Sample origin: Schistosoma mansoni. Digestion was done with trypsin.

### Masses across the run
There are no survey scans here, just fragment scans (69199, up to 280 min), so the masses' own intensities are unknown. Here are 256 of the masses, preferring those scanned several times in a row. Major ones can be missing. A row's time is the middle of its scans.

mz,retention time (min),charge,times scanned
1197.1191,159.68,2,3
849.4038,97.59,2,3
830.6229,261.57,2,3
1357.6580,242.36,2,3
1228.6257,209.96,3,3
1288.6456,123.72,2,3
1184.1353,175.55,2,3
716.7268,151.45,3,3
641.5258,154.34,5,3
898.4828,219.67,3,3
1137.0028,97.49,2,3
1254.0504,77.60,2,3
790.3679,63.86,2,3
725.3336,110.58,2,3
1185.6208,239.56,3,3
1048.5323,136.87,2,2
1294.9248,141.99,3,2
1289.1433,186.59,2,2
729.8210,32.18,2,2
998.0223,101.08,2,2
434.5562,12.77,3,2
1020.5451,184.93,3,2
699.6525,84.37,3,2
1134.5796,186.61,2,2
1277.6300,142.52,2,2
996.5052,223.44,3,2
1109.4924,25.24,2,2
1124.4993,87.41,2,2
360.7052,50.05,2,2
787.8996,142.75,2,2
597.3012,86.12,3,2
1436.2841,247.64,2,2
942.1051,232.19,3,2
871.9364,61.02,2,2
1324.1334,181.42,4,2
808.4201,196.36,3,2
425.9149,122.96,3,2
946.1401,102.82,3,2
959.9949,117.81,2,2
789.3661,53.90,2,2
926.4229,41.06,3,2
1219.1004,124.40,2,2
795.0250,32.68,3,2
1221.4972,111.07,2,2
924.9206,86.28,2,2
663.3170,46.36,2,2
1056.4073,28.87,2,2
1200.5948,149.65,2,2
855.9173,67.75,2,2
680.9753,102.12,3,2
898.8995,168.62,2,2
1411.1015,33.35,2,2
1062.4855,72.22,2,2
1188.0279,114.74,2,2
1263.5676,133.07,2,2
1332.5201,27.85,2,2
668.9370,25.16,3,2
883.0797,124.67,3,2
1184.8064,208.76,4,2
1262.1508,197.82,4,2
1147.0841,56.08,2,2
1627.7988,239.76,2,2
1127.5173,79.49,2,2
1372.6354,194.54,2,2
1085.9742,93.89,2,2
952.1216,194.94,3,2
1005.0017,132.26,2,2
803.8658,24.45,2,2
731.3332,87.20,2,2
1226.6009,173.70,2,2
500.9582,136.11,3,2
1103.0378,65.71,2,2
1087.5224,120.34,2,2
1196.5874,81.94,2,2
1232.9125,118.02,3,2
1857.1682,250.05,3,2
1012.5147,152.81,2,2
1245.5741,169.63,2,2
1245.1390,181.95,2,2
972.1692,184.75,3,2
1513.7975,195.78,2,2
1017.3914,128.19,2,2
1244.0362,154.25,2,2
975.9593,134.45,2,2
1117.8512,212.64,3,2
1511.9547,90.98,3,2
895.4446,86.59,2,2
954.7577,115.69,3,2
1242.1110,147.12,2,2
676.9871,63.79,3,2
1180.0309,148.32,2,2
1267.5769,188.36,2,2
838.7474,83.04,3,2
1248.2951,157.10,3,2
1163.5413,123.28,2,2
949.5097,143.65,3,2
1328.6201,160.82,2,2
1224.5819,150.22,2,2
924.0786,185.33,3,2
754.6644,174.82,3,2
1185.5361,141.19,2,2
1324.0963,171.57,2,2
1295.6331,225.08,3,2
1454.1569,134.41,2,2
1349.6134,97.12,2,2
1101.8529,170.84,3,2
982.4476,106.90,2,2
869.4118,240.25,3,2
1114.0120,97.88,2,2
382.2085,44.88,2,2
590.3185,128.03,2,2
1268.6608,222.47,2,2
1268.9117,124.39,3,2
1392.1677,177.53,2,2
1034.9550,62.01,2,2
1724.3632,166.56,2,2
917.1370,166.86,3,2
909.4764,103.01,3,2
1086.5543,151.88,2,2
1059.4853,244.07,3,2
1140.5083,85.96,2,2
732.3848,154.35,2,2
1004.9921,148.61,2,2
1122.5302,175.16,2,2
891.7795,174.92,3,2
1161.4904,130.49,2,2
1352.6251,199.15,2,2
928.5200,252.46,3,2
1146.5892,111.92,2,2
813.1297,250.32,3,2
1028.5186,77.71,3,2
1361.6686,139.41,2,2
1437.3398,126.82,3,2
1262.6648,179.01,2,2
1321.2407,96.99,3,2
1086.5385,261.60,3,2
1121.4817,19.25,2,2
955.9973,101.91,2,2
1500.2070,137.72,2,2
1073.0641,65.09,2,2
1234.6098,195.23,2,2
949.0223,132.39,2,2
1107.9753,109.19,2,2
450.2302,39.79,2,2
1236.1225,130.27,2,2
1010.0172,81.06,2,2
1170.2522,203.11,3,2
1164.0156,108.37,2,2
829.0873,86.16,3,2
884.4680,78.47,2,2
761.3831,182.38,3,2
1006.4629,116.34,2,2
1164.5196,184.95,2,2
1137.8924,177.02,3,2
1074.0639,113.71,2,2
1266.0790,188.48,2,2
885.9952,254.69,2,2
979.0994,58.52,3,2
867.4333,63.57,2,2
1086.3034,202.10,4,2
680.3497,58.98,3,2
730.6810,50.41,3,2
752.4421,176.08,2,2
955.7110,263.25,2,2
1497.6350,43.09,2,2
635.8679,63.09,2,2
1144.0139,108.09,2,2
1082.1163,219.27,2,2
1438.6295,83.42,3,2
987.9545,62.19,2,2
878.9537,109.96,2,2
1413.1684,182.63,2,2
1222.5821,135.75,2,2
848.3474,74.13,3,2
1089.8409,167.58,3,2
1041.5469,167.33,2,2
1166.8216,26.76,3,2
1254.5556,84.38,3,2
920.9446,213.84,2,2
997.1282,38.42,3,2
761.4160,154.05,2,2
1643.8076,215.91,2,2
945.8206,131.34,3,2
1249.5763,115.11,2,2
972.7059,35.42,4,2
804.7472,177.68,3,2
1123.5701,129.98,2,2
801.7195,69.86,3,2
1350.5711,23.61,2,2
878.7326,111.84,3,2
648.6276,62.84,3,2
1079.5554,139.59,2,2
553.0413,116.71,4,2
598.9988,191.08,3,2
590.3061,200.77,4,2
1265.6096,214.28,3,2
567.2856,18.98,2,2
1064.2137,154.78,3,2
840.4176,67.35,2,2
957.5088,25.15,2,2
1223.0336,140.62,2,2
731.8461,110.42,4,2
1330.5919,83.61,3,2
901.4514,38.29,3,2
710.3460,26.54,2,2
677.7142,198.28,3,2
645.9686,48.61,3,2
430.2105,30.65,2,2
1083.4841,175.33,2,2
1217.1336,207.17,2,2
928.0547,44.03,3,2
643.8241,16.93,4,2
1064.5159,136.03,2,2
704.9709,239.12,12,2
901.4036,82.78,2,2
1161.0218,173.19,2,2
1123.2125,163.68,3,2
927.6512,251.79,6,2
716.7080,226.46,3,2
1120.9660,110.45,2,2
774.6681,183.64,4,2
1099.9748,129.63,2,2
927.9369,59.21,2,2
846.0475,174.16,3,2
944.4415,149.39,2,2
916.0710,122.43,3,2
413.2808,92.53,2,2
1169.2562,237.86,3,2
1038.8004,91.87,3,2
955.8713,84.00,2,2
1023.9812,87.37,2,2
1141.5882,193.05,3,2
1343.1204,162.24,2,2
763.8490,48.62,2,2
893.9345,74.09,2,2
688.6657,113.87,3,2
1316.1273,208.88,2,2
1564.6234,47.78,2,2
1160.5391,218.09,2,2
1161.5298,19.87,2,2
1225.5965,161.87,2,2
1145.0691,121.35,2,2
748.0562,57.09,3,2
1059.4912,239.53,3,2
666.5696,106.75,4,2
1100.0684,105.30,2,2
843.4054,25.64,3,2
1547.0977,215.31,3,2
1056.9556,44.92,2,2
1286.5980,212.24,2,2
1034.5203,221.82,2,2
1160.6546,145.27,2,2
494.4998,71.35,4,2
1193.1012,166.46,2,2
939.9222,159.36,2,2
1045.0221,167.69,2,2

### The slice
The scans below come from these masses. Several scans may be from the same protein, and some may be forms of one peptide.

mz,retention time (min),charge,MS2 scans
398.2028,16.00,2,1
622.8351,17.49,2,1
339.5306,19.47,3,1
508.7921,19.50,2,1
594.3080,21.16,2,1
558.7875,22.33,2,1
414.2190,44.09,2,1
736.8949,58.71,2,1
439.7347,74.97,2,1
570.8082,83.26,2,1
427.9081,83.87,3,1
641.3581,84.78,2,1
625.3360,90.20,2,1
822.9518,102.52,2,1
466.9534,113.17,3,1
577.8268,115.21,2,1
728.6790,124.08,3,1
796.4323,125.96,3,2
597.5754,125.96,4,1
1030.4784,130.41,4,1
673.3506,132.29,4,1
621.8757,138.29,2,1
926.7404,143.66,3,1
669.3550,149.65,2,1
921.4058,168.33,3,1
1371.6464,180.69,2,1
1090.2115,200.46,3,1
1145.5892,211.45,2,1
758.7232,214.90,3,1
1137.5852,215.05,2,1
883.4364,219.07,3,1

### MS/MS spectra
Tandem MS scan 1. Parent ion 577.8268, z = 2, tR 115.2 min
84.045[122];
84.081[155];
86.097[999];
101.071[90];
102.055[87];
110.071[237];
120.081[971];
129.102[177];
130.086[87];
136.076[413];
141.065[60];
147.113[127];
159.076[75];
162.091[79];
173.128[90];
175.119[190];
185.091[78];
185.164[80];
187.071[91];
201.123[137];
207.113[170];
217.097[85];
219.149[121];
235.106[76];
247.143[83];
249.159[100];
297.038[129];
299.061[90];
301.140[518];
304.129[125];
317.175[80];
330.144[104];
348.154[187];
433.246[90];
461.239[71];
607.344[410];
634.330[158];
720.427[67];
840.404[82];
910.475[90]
Proposed peptide: FSSLIPSYIK
Confidence: 0.90
Protein: Rab6, putative (A0A3Q0KTX8)
Peak labels:
84.081: imm. K-NH3
86.097: imm. L/I
120.081: imm. F
129.102: y1-H2O
130.086: y1-NH3
136.076: imm. Y
147.113: y1
173.128: internal-SL-CO
185.091: internal-PS
201.123: internal-SL
207.113: a2
217.097: b2-H2O
235.106: b2
304.129: b3-H2O
330.144: internal-PSY-H2O
348.154: internal-PSY
461.239: internal-IPSY
607.344: y5
720.427: y6

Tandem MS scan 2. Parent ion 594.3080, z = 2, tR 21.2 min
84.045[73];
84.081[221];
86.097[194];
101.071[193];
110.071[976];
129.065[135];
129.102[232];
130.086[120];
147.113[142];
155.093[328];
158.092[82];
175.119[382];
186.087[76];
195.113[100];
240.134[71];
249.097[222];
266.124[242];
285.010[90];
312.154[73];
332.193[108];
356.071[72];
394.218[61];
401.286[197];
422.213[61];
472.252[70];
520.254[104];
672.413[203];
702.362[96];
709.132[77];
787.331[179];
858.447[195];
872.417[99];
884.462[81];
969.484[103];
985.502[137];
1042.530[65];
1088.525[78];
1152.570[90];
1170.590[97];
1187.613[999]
Proposed peptide: GAGTNDRDLIR
Confidence: 0.99
Protein: Annexin (G4VI62)
Peak labels:
86.097: imm. L/I
101.071: a2
129.065: b2
158.092: a3
175.119: y1
186.087: b3
401.286: y3
672.413: y5
787.331: b8
884.462: y7-NH3
985.502: y8-NH3
1042.530: y9-NH3
1187.613: precursor

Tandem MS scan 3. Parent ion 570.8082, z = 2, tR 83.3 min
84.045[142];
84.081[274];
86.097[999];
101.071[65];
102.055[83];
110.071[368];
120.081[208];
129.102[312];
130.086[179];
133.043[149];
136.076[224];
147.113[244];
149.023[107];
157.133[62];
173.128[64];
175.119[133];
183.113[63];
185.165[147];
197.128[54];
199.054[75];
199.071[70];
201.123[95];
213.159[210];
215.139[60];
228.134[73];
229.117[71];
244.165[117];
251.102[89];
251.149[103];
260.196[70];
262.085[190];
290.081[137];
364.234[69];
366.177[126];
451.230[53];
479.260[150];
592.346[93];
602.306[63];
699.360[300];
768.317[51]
Proposed peptide: C[+57.0215]EIDLHLIK
Confidence: 0.90
Protein: Annexin (G4VI62)
Peak labels:
84.045: imm. E-H2O
84.081: imm. K-NH3
86.097: imm. L/I
102.055: imm. E
110.071: imm. H
129.102: y1-H2O
130.086: y1-NH3
133.043: a1
147.113: y1
260.196: y2
262.085: a2
290.081: b2
364.234: internal-LHL
366.177: internal-DLH
479.260: internal-IDLH

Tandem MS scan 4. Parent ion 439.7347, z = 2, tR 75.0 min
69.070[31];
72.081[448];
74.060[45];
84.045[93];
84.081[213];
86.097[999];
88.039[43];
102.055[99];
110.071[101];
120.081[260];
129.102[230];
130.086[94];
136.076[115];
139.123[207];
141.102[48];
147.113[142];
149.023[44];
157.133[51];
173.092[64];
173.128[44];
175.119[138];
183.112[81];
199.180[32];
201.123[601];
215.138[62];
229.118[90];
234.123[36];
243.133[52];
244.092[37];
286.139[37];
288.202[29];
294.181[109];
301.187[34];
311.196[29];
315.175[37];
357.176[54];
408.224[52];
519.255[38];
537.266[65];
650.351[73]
Proposed peptide: DLIENFK
Confidence: 0.99
Protein: Annexin (G4VI62)
Peak labels:
84.045: imm. E-H2O
84.081: imm. K-NH3
86.097: imm. L/I
88.039: a1
102.055: imm. E
120.081: imm. F
129.102: y1-H2O
130.086: y1-NH3
147.113: y1
201.123: a2
215.138: internal-IE-CO
229.118: b2
243.133: internal-IE
244.092: internal-EN
294.181: y2
357.176: internal-IEN
408.224: y3
519.255: y4-H2O
537.266: y4
650.351: y5

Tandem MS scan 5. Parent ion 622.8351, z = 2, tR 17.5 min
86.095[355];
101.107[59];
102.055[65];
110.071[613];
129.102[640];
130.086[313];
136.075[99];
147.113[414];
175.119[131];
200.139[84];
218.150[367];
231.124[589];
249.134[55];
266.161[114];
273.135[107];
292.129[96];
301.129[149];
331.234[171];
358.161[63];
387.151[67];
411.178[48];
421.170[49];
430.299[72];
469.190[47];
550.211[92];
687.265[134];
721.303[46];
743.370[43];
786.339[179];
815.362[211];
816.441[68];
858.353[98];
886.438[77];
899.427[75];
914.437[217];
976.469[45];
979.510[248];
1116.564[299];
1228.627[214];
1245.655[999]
Proposed peptide: KHYQEEVLAK
Confidence: 0.99
Protein: Crp-related (G4V7B6)
Peak labels:
86.095: imm. L/I
101.107: a1
102.055: imm. E
110.071: imm. H
129.102: y1-H2O
130.086: y1-NH3
136.075: imm. Y
147.113: y1
200.139: y2-H2O
218.150: y2
249.134: b2-NH3
266.161: b2
273.135: internal-HY-CO
292.129: internal-YQ
301.129: internal-HY
331.234: y3
358.161: internal-EEV
387.151: internal-QEE
421.170: internal-YQE
430.299: y4
550.211: internal-YQEE
815.362: b6
816.441: y7
886.438: a7
914.437: b7
979.510: y8
1116.564: y9

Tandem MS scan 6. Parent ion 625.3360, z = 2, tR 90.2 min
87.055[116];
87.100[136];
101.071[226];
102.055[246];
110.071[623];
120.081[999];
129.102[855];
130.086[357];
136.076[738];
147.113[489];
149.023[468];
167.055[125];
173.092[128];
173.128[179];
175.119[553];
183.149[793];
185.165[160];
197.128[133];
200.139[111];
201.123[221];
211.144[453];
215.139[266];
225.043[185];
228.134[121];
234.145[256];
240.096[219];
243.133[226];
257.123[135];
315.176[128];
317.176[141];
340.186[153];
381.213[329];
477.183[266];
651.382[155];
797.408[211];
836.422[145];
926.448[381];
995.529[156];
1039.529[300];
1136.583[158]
Proposed peptide: LPLEESTVFSK
Confidence: 0.99
Protein: Putative dachshund homolog (G4VDY8)
Peak labels:
102.055: imm. E
120.081: imm. F
129.102: y1-H2O
130.086: y1-NH3
147.113: y1
183.149: a2
211.144: b2
234.145: y2
340.186: internal-PLE
381.213: y3
797.408: y7
926.448: y8
1039.529: y9
1136.583: y10

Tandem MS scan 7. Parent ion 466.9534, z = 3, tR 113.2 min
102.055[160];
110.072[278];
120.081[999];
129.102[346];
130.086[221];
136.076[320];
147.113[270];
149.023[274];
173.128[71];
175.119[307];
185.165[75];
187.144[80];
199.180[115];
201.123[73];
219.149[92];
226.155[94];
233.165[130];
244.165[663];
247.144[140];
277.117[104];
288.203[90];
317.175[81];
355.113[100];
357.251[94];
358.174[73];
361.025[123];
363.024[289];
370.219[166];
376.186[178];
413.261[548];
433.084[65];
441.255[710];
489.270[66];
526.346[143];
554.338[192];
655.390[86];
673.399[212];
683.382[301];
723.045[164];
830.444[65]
Proposed peptide: RVNAIEFVIIPK
Confidence: 0.99
Protein: Putative atp synthase subunit d (G4VGY6)
Peak labels:
102.055: imm. E
120.081: b2-NH3++
129.102: y1-H2O
130.086: y1-NH3
147.113: y1
219.149: internal-FV-CO
226.155: y2-H2O
244.165: y2
247.144: internal-FV
277.117: internal-EF
357.251: y3
358.174: internal-EFV-H2O
370.219: b3
376.186: internal-EFV
413.261: a4
441.255: b4
489.270: internal-IEFV
526.346: a5
554.338: b5
655.390: a6
683.382: b6
830.444: b7

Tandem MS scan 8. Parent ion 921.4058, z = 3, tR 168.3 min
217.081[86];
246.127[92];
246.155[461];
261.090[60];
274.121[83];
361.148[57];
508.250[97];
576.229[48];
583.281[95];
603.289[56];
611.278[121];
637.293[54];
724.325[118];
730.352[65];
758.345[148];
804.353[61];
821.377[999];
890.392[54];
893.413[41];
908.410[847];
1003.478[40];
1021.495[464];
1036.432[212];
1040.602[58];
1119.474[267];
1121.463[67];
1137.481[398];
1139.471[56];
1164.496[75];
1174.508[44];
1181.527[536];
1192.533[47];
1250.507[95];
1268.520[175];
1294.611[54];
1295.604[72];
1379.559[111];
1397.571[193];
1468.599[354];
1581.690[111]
Proposed peptide: SELSGHFYDTMEALC[+57.0215]LSPSEFDAR
Confidence: 0.99
Protein: Annexin (G4VI62)
Peak labels:
217.081: b2
246.127: internal-LC[+57.0215]-CO
246.155: y2
261.090: internal-ME
274.121: internal-LC[+57.0215]
508.250: y4
576.229: internal-PSEFD
583.281: a6
611.278: b6
637.293: y5
724.325: y6
730.352: a7
758.345: b7
804.353: y7-NH3
821.377: y7
890.392: y8-H2O
908.410: y8
1003.478: y9-H2O
1021.495: y9
1036.432: b9
1119.474: b10-H2O
1137.481: b10
1164.496: y10-NH3
1181.527: y10
1250.507: b11-H2O
1268.520: b11
1294.611: y11
1295.604: y11 M+1
1379.559: b12-H2O
1397.571: b12
1468.599: b13
1581.690: b14

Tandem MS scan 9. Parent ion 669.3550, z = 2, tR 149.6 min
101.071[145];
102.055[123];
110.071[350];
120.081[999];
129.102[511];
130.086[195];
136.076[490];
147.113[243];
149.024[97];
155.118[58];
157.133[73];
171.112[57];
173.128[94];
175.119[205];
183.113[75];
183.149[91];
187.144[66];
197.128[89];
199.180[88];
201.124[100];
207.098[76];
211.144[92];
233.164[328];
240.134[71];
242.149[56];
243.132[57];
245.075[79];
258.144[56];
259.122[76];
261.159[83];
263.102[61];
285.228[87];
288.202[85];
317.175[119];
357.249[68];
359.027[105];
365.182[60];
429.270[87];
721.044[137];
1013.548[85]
Proposed peptide: LFDEVVM[+15.9949]EIVK
Confidence: 0.60
Protein: Rab6, putative (A0A3Q0KTX8), if the peptide is right
Peak labels:
102.055: imm. E
120.081: imm. F
129.102: y1-H2O
130.086: y1-NH3
147.113: y1
233.164: a2
261.159: b2
1013.548: y9-CH4SO

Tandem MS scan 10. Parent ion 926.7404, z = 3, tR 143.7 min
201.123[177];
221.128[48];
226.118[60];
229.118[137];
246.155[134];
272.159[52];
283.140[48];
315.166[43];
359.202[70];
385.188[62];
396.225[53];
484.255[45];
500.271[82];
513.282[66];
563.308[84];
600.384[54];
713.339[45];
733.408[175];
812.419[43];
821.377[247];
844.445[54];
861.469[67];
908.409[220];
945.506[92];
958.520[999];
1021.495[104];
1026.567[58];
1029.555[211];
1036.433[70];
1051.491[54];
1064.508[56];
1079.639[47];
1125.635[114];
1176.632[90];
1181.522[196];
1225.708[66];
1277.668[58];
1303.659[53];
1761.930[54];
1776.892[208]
Compared with scan 8, this peptide measures about 16.00 Da heavier. The peaks in common include scan 8's b9, y2, y7, y8, y9 and y10.
Proposed peptide: SELSGHFYDTM[+15.9949]EALC[+57.0215]LSPSEFDAR
Confidence: 0.90
Protein: Annexin (G4VI62)
Peak labels:
246.155: y2
821.377: y7
908.409: y8
1021.495: y9
1036.433: b9
1181.522: y10
Probably co-isolated: TVNVDQLTEPTFQDELTEDIKPSR (3+), giving b2 201.123, b3 315.166, y3 359.202, y5 600.384, y7 844.445

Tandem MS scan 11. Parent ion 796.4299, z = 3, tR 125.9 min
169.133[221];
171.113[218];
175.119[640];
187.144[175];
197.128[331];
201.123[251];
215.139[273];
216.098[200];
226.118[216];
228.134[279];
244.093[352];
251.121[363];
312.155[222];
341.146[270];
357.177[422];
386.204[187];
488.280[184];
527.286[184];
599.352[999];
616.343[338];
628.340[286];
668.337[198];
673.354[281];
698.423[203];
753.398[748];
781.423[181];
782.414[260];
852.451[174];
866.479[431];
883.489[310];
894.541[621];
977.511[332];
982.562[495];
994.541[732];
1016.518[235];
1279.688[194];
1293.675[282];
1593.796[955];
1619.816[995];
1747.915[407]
Proposed peptide: AVLNEIKPGADWVQLHQLAER
Confidence: 0.99
Protein: Xaa-Pro dipeptidase (A0A3Q0KJ07)
Peak labels:
171.113: b2
175.119: y1
226.118: internal-PGA
244.093: internal-GAD
341.146: internal-PGAD
357.177: internal-LNE
488.280: y4
527.286: b5
616.343: y5
753.398: y6
866.479: y7
977.511: y8-NH3
994.541: y8
1279.688: y10
1619.816: y14
1747.915: y15

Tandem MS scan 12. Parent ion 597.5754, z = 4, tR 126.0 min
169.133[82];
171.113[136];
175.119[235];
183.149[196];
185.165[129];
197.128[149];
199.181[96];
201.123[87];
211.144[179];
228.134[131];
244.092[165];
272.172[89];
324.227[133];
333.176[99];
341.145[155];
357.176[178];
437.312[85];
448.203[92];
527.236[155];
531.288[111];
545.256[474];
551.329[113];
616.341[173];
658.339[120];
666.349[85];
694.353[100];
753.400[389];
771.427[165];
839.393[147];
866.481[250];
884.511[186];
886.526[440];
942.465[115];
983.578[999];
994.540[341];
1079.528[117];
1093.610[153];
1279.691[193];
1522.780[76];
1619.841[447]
Same neutral mass as scan 11, in a different charge state and at about the same time. Shared peaks include scan 11's b2, y1, y5, y6, y7, y8, y10 and y14.
Proposed peptide: AVLNEIKPGADWVQLHQLAER
Confidence: 0.99
Protein: Xaa-Pro dipeptidase (A0A3Q0KJ07)
Peak labels:
171.113: b2
175.119: y1
244.092: internal-GAD
341.145: internal-PGAD
357.176: internal-LNE
616.341: y5
753.400: y6
866.481: y7
994.540: y8
1093.610: y9
1279.691: y10
1522.780: y13
1619.841: y14

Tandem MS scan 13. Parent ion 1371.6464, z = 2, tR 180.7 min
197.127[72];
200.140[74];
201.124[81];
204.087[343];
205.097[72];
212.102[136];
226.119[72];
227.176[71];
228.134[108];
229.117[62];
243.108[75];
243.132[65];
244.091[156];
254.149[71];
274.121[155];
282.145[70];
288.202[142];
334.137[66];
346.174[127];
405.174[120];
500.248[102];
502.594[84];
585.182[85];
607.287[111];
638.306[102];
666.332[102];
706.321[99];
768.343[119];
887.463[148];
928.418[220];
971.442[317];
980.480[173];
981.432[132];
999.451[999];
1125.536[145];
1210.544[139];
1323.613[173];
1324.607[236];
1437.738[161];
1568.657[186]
Proposed peptide: GFELASADHAPNILNQDENEGQILF
Confidence: 0.90
Protein: Putative atp synthase subunit d (G4VGY6)
Peak labels:
205.097: b2
334.137: b3
500.248: b5-H2O
928.418: b9
981.432: b10-H2O
999.451: b10
1210.544: b12
1323.613: b13
1324.607: b13 M+1

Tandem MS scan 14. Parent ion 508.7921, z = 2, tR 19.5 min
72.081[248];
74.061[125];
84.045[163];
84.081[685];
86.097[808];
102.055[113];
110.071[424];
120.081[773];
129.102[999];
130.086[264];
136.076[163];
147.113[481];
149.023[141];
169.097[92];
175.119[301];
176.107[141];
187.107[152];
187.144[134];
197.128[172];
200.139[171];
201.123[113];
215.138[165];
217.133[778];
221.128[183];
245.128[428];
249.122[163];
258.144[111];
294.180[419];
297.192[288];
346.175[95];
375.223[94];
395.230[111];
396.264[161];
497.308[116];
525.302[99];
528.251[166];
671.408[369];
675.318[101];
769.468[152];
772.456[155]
Proposed peptide: PFTPAKVEK
Confidence: 0.99
Protein: Crp-related (G4V7B6)
Peak labels:
72.081: imm. V
74.061: imm. T
84.045: imm. E-H2O
84.081: imm. K-NH3
102.055: imm. E
120.081: imm. F
129.102: y1-H2O
130.086: y1-NH3
147.113: y1
217.133: a2
245.128: b2
258.144: y2-H2O
297.192: internal-PAK
346.175: b3
375.223: y3
525.302: internal-PAKVE
671.408: y6
772.456: y7

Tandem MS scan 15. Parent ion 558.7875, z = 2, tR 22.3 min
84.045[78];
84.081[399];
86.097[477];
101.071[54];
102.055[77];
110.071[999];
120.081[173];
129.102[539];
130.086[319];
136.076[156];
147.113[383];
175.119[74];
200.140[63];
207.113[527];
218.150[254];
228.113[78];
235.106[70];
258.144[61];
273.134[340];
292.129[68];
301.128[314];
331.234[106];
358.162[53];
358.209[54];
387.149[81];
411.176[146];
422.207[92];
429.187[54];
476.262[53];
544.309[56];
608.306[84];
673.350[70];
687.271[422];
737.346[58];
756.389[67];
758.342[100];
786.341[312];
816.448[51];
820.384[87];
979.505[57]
Against scan 5, this peptide measures about 128.10 Da lighter. Shared peaks include that scan's y1, y2, y3, y7 and y8. Shifted by that mass: scan 5's b6 to 687.271 (b5 here), b7 to 786.341 (b6 here).
Proposed peptide: HYQEEVLAK
Confidence: 0.99
Protein: Crp-related (G4V7B6)
Peak labels:
84.045: imm. E-H2O
84.081: imm. K-NH3
86.097: imm. L/I
101.071: imm. Q
102.055: imm. E
110.071: imm. H
129.102: y1-H2O
130.086: y1-NH3
136.076: imm. Y
147.113: y1
200.140: y2-H2O
218.150: y2
273.134: a2
292.129: internal-YQ
301.128: b2
331.234: y3
358.162: internal-EEV
387.149: internal-QEE
411.176: b3-H2O
429.187: b3
687.271: b5
758.342: a6
786.341: b6
816.448: y7
979.505: y8

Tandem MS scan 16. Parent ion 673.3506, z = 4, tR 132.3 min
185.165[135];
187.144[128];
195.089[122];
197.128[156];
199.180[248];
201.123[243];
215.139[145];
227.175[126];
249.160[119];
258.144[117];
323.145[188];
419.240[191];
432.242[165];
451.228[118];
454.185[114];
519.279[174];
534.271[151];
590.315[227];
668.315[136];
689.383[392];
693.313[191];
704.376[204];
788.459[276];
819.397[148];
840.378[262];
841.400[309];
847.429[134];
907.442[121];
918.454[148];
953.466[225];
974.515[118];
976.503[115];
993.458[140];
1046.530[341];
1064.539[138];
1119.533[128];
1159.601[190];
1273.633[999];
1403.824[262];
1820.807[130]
Proposed peptide: GRNPNEIHQLNPLTLSSGLDDFPR
Confidence: 0.90
Protein: Mannosyl-oligosaccharide glucosidase (A0A3Q0KDF2)
Peak labels:
258.144: internal-SGL
419.240: y3
534.271: y4
668.315: b6
819.397: y7
918.454: b8
993.458: y9
1046.530: b9
1159.601: b10
1273.633: b11

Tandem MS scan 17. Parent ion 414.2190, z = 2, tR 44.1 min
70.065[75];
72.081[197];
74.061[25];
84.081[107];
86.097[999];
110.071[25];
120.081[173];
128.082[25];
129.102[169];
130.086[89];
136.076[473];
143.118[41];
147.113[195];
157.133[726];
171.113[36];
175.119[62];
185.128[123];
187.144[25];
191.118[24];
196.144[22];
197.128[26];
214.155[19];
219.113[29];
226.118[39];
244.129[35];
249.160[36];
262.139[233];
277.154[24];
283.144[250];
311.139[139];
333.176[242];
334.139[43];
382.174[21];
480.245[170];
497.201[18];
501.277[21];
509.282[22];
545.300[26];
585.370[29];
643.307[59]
Proposed peptide: ALYFADK
Confidence: 0.99
Protein: Annexin (G4VI62)
Peak labels:
84.081: imm. K-NH3
86.097: imm. L/I
120.081: imm. F
129.102: y1-H2O
130.086: y1-NH3
136.076: imm. Y
147.113: y1
157.133: a2
185.128: b2
191.118: internal-FA-CO
219.113: internal-FA
244.129: y2-H2O
249.160: internal-LY-CO
262.139: y2
277.154: internal-LY
283.144: internal-YF-CO
311.139: internal-YF
333.176: y3
334.139: internal-FAD
382.174: internal-YFA
480.245: y4
497.201: internal-YFAD
643.307: y5

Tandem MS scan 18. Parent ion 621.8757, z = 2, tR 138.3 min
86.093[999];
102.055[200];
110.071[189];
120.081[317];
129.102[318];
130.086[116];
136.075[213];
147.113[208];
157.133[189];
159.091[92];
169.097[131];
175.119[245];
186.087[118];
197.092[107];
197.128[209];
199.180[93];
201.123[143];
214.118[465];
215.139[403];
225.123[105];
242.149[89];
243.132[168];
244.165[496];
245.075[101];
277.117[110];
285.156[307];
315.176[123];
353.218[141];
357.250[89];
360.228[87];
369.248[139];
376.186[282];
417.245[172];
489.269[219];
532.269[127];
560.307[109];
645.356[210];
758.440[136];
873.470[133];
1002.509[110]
Compared with scan 7, the neutral mass is about 156.10 Da lighter. Shared peaks include that scan's y1, y2 and y3. Moved by the same mass: scan 7's b3 to 214.118 (b2 here), b4 to 285.156 (b3 here).
Proposed peptide: VNAIEFVIIPK
Confidence: 0.99
Protein: Putative atp synthase subunit d (G4VGY6)
Peak labels:
102.055: imm. E
120.081: imm. F
129.102: y1-H2O
130.086: y1-NH3
147.113: y1
197.092: b2-NH3
214.118: b2
244.165: y2
285.156: b3
357.250: y3
360.228: internal-FVI
376.186: internal-EFV
489.269: internal-IEFV
Probably co-isolated: ELEDLLDLER (2+), giving y1 175.119, b2 243.132, y3 417.245, y4 532.269, y5 645.356, y6 758.440, y7 873.470, y8 1002.509

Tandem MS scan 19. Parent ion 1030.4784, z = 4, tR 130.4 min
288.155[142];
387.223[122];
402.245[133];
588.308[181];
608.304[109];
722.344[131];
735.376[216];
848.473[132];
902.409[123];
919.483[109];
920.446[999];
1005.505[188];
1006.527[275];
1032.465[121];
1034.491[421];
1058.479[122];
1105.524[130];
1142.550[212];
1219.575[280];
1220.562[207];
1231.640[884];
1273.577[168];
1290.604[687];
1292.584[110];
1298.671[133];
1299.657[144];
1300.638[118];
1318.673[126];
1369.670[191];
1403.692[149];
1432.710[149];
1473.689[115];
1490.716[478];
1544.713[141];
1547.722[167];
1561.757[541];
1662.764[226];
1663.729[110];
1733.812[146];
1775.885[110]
Proposed peptide: unassigned
Several fragments fit a peptide of similar m/z: ISSLVASLANANPTNGEQFK (2+), giving b3 288.155, y5 608.304, y6 722.344, y8 920.446, y9 1034.491, y10 1105.524, y11 1219.575, y12 1290.604, y13 1403.692, y14 1490.716, y15 1561.757

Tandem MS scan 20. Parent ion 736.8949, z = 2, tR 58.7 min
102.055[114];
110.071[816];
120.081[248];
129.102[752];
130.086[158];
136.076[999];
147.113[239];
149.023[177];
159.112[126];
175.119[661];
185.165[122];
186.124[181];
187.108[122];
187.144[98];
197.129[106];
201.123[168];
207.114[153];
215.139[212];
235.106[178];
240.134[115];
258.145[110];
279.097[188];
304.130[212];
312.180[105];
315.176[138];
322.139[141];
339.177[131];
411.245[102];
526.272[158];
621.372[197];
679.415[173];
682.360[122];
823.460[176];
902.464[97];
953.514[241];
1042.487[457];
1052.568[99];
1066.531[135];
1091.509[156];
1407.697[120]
Proposed peptide: YASVVSALGVHNQK
Confidence: 0.99
Protein: WD_REPEATS_REGION domain-containing protein (A0A5K4EZK6)
Peak labels:
110.071: imm. H
129.102: y1-H2O
130.086: y1-NH3
136.076: imm. Y
147.113: y1
159.112: internal-SV-CO
187.108: internal-SV
207.114: a2
235.106: b2
258.145: y2-NH3
304.130: b3-H2O
322.139: b3
526.272: y4
682.360: y6
953.514: y9

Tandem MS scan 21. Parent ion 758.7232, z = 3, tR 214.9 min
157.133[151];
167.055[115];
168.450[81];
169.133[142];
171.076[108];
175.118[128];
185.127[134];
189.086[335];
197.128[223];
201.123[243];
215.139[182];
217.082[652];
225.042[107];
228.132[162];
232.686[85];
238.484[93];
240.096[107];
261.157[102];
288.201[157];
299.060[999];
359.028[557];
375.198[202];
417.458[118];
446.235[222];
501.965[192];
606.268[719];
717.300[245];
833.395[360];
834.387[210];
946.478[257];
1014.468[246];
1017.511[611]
Proposed peptide: SEMSGNLLQALLAIVQC[+57.0215]ANNK
Confidence: 0.90
Protein: Annexin (G4VI62)
Peak labels:
157.133: internal-AL-CO
185.127: internal-AL
189.086: a2
217.082: b2
228.132: internal-NL
261.157: y2
375.198: y3
446.235: y4
606.268: y5
717.300: y6-NH3
833.395: y7
946.478: y8
1014.468: b10-NH3
1017.511: y9

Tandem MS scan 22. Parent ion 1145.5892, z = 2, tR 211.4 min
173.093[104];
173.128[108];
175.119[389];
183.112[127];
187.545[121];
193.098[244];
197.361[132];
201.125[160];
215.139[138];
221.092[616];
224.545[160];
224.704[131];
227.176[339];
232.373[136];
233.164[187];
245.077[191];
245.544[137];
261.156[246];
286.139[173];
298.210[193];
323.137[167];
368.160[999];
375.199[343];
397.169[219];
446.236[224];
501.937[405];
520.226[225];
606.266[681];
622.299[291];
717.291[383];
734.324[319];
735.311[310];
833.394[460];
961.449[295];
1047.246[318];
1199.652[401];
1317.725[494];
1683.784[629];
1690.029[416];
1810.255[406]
Against scan 21, this peptide measures about 16.02 Da heavier. The peaks in common include scan 21's y2, y3, y4, y5 and y7.
Proposed peptide: SEM[+15.9949]SGNLLQALLAIVQC[+57.0215]ANNK
Confidence: 0.90
Protein: Annexin (G4VI62)
Peak labels:
261.156: y2
375.199: y3
446.236: y4
606.266: y5
717.291: b7-H2O
734.324: y6
833.394: y7

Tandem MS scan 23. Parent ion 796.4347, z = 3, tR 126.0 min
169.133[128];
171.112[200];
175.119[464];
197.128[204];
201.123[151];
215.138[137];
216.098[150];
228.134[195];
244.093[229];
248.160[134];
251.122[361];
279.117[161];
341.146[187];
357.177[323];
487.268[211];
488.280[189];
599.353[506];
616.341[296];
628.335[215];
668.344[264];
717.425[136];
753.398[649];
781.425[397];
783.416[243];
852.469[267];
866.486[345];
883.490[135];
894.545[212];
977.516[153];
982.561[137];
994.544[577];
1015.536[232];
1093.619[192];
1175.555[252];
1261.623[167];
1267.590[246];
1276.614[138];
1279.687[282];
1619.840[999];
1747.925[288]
Same neutral mass as scan 12, at another charge and at about the same time. Recurring here: that scan's y1, y5, y6, y7, y8, y9, y10 and y14.
Proposed peptide: AVLNEIKPGADWVQLHQLAER
Confidence: 0.99
Protein: Xaa-Pro dipeptidase (A0A3Q0KJ07)
Peak labels:
171.112: b2
175.119: y1
216.098: internal-NE-CO
228.134: internal-LN
244.093: internal-NE
341.146: internal-PGAD
357.177: internal-LNE
488.280: y4
616.341: y5
753.398: y6
866.486: y7
977.516: y8-NH3
994.544: y8
1093.619: y9
1279.687: y10
1619.840: y14
1747.925: y15

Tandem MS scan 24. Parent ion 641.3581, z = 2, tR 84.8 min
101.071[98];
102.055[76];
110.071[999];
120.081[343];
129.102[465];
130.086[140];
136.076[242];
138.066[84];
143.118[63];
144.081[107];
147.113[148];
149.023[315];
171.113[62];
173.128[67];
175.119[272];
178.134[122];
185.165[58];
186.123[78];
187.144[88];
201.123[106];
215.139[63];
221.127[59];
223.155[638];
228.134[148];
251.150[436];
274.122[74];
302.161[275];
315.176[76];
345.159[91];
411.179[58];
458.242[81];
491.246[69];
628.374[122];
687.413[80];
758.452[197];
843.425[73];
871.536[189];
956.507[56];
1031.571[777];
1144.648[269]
Proposed peptide: HLC[+57.0215]IALLQASR
Confidence: 0.99
Protein: Annexin (G4VI62)
Peak labels:
101.071: imm. Q
110.071: imm. H
175.119: y1
223.155: a2
251.150: b2
274.122: internal-LC[+57.0215]
315.176: y3-H2O
345.159: internal-C[+57.0215]IA
411.179: b3
458.242: internal-LC[+57.0215]IA
687.413: y6
758.452: y7
871.536: y8
1031.571: y9
1144.648: y10

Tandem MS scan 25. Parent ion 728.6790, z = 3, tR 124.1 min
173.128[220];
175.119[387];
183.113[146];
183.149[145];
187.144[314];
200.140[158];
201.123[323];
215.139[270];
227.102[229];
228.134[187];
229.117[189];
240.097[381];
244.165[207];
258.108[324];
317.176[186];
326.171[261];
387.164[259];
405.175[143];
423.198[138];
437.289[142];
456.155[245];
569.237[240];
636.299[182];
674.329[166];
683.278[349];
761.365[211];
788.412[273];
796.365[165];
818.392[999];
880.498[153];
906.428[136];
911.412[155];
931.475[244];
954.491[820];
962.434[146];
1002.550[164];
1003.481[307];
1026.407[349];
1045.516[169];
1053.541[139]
Proposed peptide: [+42.0106]-M[+15.9949]HEINIDDINLGSGFSHAR
Confidence: 0.99
Protein: WD_REPEATS_REGION domain-containing protein (A0A5K4EZK6)
Peak labels:
175.119: y1
456.155: b3
569.237: b4
674.329: y6
683.278: b5
761.365: y7
796.365: b6
818.392: y8
931.475: y9
1026.407: b8
1045.516: y10

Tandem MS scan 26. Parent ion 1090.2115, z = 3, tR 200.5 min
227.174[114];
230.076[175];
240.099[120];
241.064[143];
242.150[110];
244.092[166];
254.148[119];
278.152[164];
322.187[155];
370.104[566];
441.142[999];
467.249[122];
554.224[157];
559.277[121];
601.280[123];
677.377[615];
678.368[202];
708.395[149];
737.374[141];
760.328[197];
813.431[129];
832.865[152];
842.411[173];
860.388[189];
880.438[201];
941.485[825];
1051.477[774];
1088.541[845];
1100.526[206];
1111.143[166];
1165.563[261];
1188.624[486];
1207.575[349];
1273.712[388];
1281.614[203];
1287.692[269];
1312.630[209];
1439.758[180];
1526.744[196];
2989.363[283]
Proposed peptide: SFVHNLSGVFVVLQGGTNTFLGDSDAANVFR
Confidence: 0.60
Protein: Xaa-Pro dipeptidase (A0A3Q0KJ07), if the peptide is right
Peak labels:
322.187: y2
677.377: y6
842.411: b8
941.485: b9
1051.477: y10
1088.541: b10
1526.744: y14

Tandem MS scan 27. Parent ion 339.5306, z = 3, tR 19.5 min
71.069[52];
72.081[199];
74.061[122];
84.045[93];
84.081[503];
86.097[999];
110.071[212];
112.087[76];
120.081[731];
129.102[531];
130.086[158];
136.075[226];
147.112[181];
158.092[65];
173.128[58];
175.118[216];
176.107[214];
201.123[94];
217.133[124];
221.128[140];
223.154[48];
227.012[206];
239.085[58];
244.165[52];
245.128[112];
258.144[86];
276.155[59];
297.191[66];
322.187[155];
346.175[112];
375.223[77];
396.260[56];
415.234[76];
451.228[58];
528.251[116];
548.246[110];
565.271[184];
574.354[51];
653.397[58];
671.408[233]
Same neutral mass as scan 14, in a different charge state and at about the same time. The peaks in common include scan 14's b2, b3, y1, y3 and y6.
Proposed peptide: PFTPAKVEK
Confidence: 0.99
Protein: Crp-related (G4V7B6)
Peak labels:
72.081: imm. V
74.061: y1++
84.045: imm. E-H2O
84.081: imm. K-NH3
120.081: imm. F
129.102: y1-H2O
130.086: y1-NH3
147.112: y1
217.133: a2
245.128: b2
258.144: y2-H2O
276.155: y2
297.191: internal-PAK
346.175: b3
375.223: y3
396.260: internal-PAKV
574.354: y5
653.397: y6-H2O
671.408: y6

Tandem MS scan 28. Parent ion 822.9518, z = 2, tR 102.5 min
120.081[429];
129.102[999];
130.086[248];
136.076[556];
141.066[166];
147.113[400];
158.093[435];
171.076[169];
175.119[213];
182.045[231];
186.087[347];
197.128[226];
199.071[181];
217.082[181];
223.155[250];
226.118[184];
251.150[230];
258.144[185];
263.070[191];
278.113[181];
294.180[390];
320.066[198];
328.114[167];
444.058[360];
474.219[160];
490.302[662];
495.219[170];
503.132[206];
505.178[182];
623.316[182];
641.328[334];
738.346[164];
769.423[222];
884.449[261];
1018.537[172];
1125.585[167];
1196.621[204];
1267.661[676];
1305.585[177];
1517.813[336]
Proposed peptide: TDKENVAGVQLPVFK
Confidence: 0.90
Protein: Putative atp synthase subunit d (G4VGY6)
Peak labels:
120.081: imm. F
129.102: y1-H2O
130.086: y1-NH3
147.113: y1
199.071: b2-H2O
217.082: b2
294.180: y2
474.219: b4
490.302: y4

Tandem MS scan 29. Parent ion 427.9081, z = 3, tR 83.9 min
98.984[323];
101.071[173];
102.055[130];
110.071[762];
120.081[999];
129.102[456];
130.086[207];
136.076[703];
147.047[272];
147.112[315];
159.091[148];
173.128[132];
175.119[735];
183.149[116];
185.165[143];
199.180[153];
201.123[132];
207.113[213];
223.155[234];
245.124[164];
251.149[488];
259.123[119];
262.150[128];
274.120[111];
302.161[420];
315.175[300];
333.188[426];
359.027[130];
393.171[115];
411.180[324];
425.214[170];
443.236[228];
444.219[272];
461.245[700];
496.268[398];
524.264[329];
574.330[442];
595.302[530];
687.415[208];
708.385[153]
Same neutral mass as scan 24, at another charge. The peaks in common include that scan's b2, b3, y1 and y6.
Proposed peptide: HLC[+57.0215]IALLQASR
Confidence: 0.99
Protein: Annexin (G4VI62)
Peak labels:
101.071: imm. Q
110.071: imm. H
175.119: y1
223.155: a2
245.124: y2-NH3
251.149: b2
262.150: y2
274.120: internal-LC[+57.0215]
315.175: y3-H2O
333.188: y3
393.171: b3-H2O
411.180: b3
443.236: y4-H2O
444.219: y4-NH3
461.245: y4
496.268: a4
524.264: b4
574.330: y5
595.302: b5
687.415: y6
708.385: b6

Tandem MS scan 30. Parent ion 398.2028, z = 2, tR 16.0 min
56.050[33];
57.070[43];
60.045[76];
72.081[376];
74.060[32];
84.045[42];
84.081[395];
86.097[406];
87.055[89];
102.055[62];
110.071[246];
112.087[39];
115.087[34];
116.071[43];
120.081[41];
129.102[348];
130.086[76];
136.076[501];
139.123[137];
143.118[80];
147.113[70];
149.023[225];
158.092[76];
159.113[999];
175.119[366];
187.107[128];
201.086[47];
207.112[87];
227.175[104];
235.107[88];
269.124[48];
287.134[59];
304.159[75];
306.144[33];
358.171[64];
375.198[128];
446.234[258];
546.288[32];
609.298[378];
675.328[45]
Proposed peptide: SVYAAER
Confidence: 0.99
Protein: Crp-related (G4V7B6)
Peak labels:
60.045: a1
72.081: imm. V
84.045: imm. E-H2O
102.055: imm. E
112.087: imm. R-NH3
136.076: imm. Y
158.092: y1-NH3
159.113: a2
175.119: y1
187.107: b2
201.086: internal-AE
207.112: internal-YA-CO
235.107: internal-YA
287.134: y2-NH3
304.159: y2
306.144: internal-YAA
358.171: y3-NH3
375.198: y3
446.234: y4
609.298: y5

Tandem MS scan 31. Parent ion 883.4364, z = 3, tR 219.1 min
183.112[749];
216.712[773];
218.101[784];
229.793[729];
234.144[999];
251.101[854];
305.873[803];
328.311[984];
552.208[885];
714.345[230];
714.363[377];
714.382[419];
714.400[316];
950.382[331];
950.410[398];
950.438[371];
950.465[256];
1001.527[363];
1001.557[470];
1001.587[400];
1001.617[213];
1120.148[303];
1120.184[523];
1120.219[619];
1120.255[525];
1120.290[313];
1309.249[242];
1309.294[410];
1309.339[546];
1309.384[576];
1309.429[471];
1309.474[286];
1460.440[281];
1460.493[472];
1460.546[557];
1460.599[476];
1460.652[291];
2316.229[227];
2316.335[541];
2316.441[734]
Proposed peptide: unknown

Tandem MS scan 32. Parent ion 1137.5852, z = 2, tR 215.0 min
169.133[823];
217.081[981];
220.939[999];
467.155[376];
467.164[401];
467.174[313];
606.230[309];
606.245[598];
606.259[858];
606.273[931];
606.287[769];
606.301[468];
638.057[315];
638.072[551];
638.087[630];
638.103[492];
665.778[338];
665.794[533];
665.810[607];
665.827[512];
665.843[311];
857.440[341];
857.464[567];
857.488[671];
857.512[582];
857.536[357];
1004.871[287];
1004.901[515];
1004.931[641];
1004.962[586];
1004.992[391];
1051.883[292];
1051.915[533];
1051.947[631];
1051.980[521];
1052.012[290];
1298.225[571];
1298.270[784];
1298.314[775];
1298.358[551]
Proposed peptide: SEMSGNLLQALLAIVQC[+57.0215]ANNK
Confidence: 0.60
Protein: Annexin (G4VI62), if the peptide is right
Peak labels:
217.081: b2
606.230: b6
606.273: y5

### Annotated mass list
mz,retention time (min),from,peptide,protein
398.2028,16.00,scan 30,SVYAAER,Crp-related (G4V7B6)
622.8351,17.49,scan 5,KHYQEEVLAK,Crp-related (G4V7B6)
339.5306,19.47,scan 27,PFTPAKVEK,Crp-related (G4V7B6)
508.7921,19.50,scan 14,PFTPAKVEK,Crp-related (G4V7B6)
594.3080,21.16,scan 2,GAGTNDRDLIR,Annexin (G4VI62)
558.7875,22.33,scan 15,HYQEEVLAK,Crp-related (G4V7B6)
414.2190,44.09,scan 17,ALYFADK,Annexin (G4VI62)
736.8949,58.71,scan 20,YASVVSALGVHNQK,WD_REPEATS_REGION domain-containing protein (A0A5K4EZK6)
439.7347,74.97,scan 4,DLIENFK,Annexin (G4VI62)
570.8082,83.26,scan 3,C[+57.0215]EIDLHLIK,Annexin (G4VI62)
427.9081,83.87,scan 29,HLC[+57.0215]IALLQASR,Annexin (G4VI62)
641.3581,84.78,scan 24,HLC[+57.0215]IALLQASR,Annexin (G4VI62)
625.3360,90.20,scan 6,LPLEESTVFSK,Putative dachshund homolog (G4VDY8)
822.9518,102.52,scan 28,TDKENVAGVQLPVFK,Putative atp synthase subunit d (G4VGY6)
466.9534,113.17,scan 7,RVNAIEFVIIPK,Putative atp synthase subunit d (G4VGY6)
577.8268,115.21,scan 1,FSSLIPSYIK,"Rab6, putative (A0A3Q0KTX8)"
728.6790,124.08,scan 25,[+42.0106]-M[+15.9949]HEINIDDINLGSGFSHAR,WD_REPEATS_REGION domain-containing protein (A0A5K4EZK6)
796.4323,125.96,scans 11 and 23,AVLNEIKPGADWVQLHQLAER,Xaa-Pro dipeptidase (A0A3Q0KJ07)
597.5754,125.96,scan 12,AVLNEIKPGADWVQLHQLAER,Xaa-Pro dipeptidase (A0A3Q0KJ07)
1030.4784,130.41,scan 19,unassigned,-
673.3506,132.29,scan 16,GRNPNEIHQLNPLTLSSGLDDFPR,Mannosyl-oligosaccharide glucosidase (A0A3Q0KDF2)
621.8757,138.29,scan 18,VNAIEFVIIPK,Putative atp synthase subunit d (G4VGY6)
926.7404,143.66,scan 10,SELSGHFYDTM[+15.9949]EALC[+57.0215]LSPSEFDAR,Annexin (G4VI62)
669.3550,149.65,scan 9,LFDEVVM[+15.9949]EIVK (uncertain),"Rab6, putative (A0A3Q0KTX8), if the peptide is right"
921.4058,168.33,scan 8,SELSGHFYDTMEALC[+57.0215]LSPSEFDAR,Annexin (G4VI62)
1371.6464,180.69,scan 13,GFELASADHAPNILNQDENEGQILF,Putative atp synthase subunit d (G4VGY6)
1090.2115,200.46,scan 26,SFVHNLSGVFVVLQGGTNTFLGDSDAANVFR (uncertain),"Xaa-Pro dipeptidase (A0A3Q0KJ07), if the peptide is right"
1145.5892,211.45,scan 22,SEM[+15.9949]SGNLLQALLAIVQC[+57.0215]ANNK,Annexin (G4VI62)
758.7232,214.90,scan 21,SEMSGNLLQALLAIVQC[+57.0215]ANNK,Annexin (G4VI62)
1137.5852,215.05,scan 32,SEMSGNLLQALLAIVQC[+57.0215]ANNK (uncertain),"Annexin (G4VI62), if the peptide is right"
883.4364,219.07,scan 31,unassigned,-

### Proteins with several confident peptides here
- Scans 2, 3, 4, 8, 10, 17, 21, 22, 24 and 29: 7 peptides of Annexin (G4VI62). These scans cover residues 75-105, 162-172, 238-265, 272-282 and 288-296 of its 331 residues. Scan 32 may belong here too.
- Scans 5, 14, 15, 27 and 30: 4 peptides of Crp-related (G4V7B6). These scans cover residues 2-10, 17-23 and 61-70 of its 76 residues.
- Scans 7, 13, 18 and 28: 4 peptides of Putative atp synthase subunit d (G4VGY6). These scans cover residues 98-112, 170-181 and 226-250 of its 250 residues.
- Scans 20 and 25: 2 peptides of WD_REPEATS_REGION domain-containing protein (A0A5K4EZK6). These scans cover residues 1-33 of its 480 residues.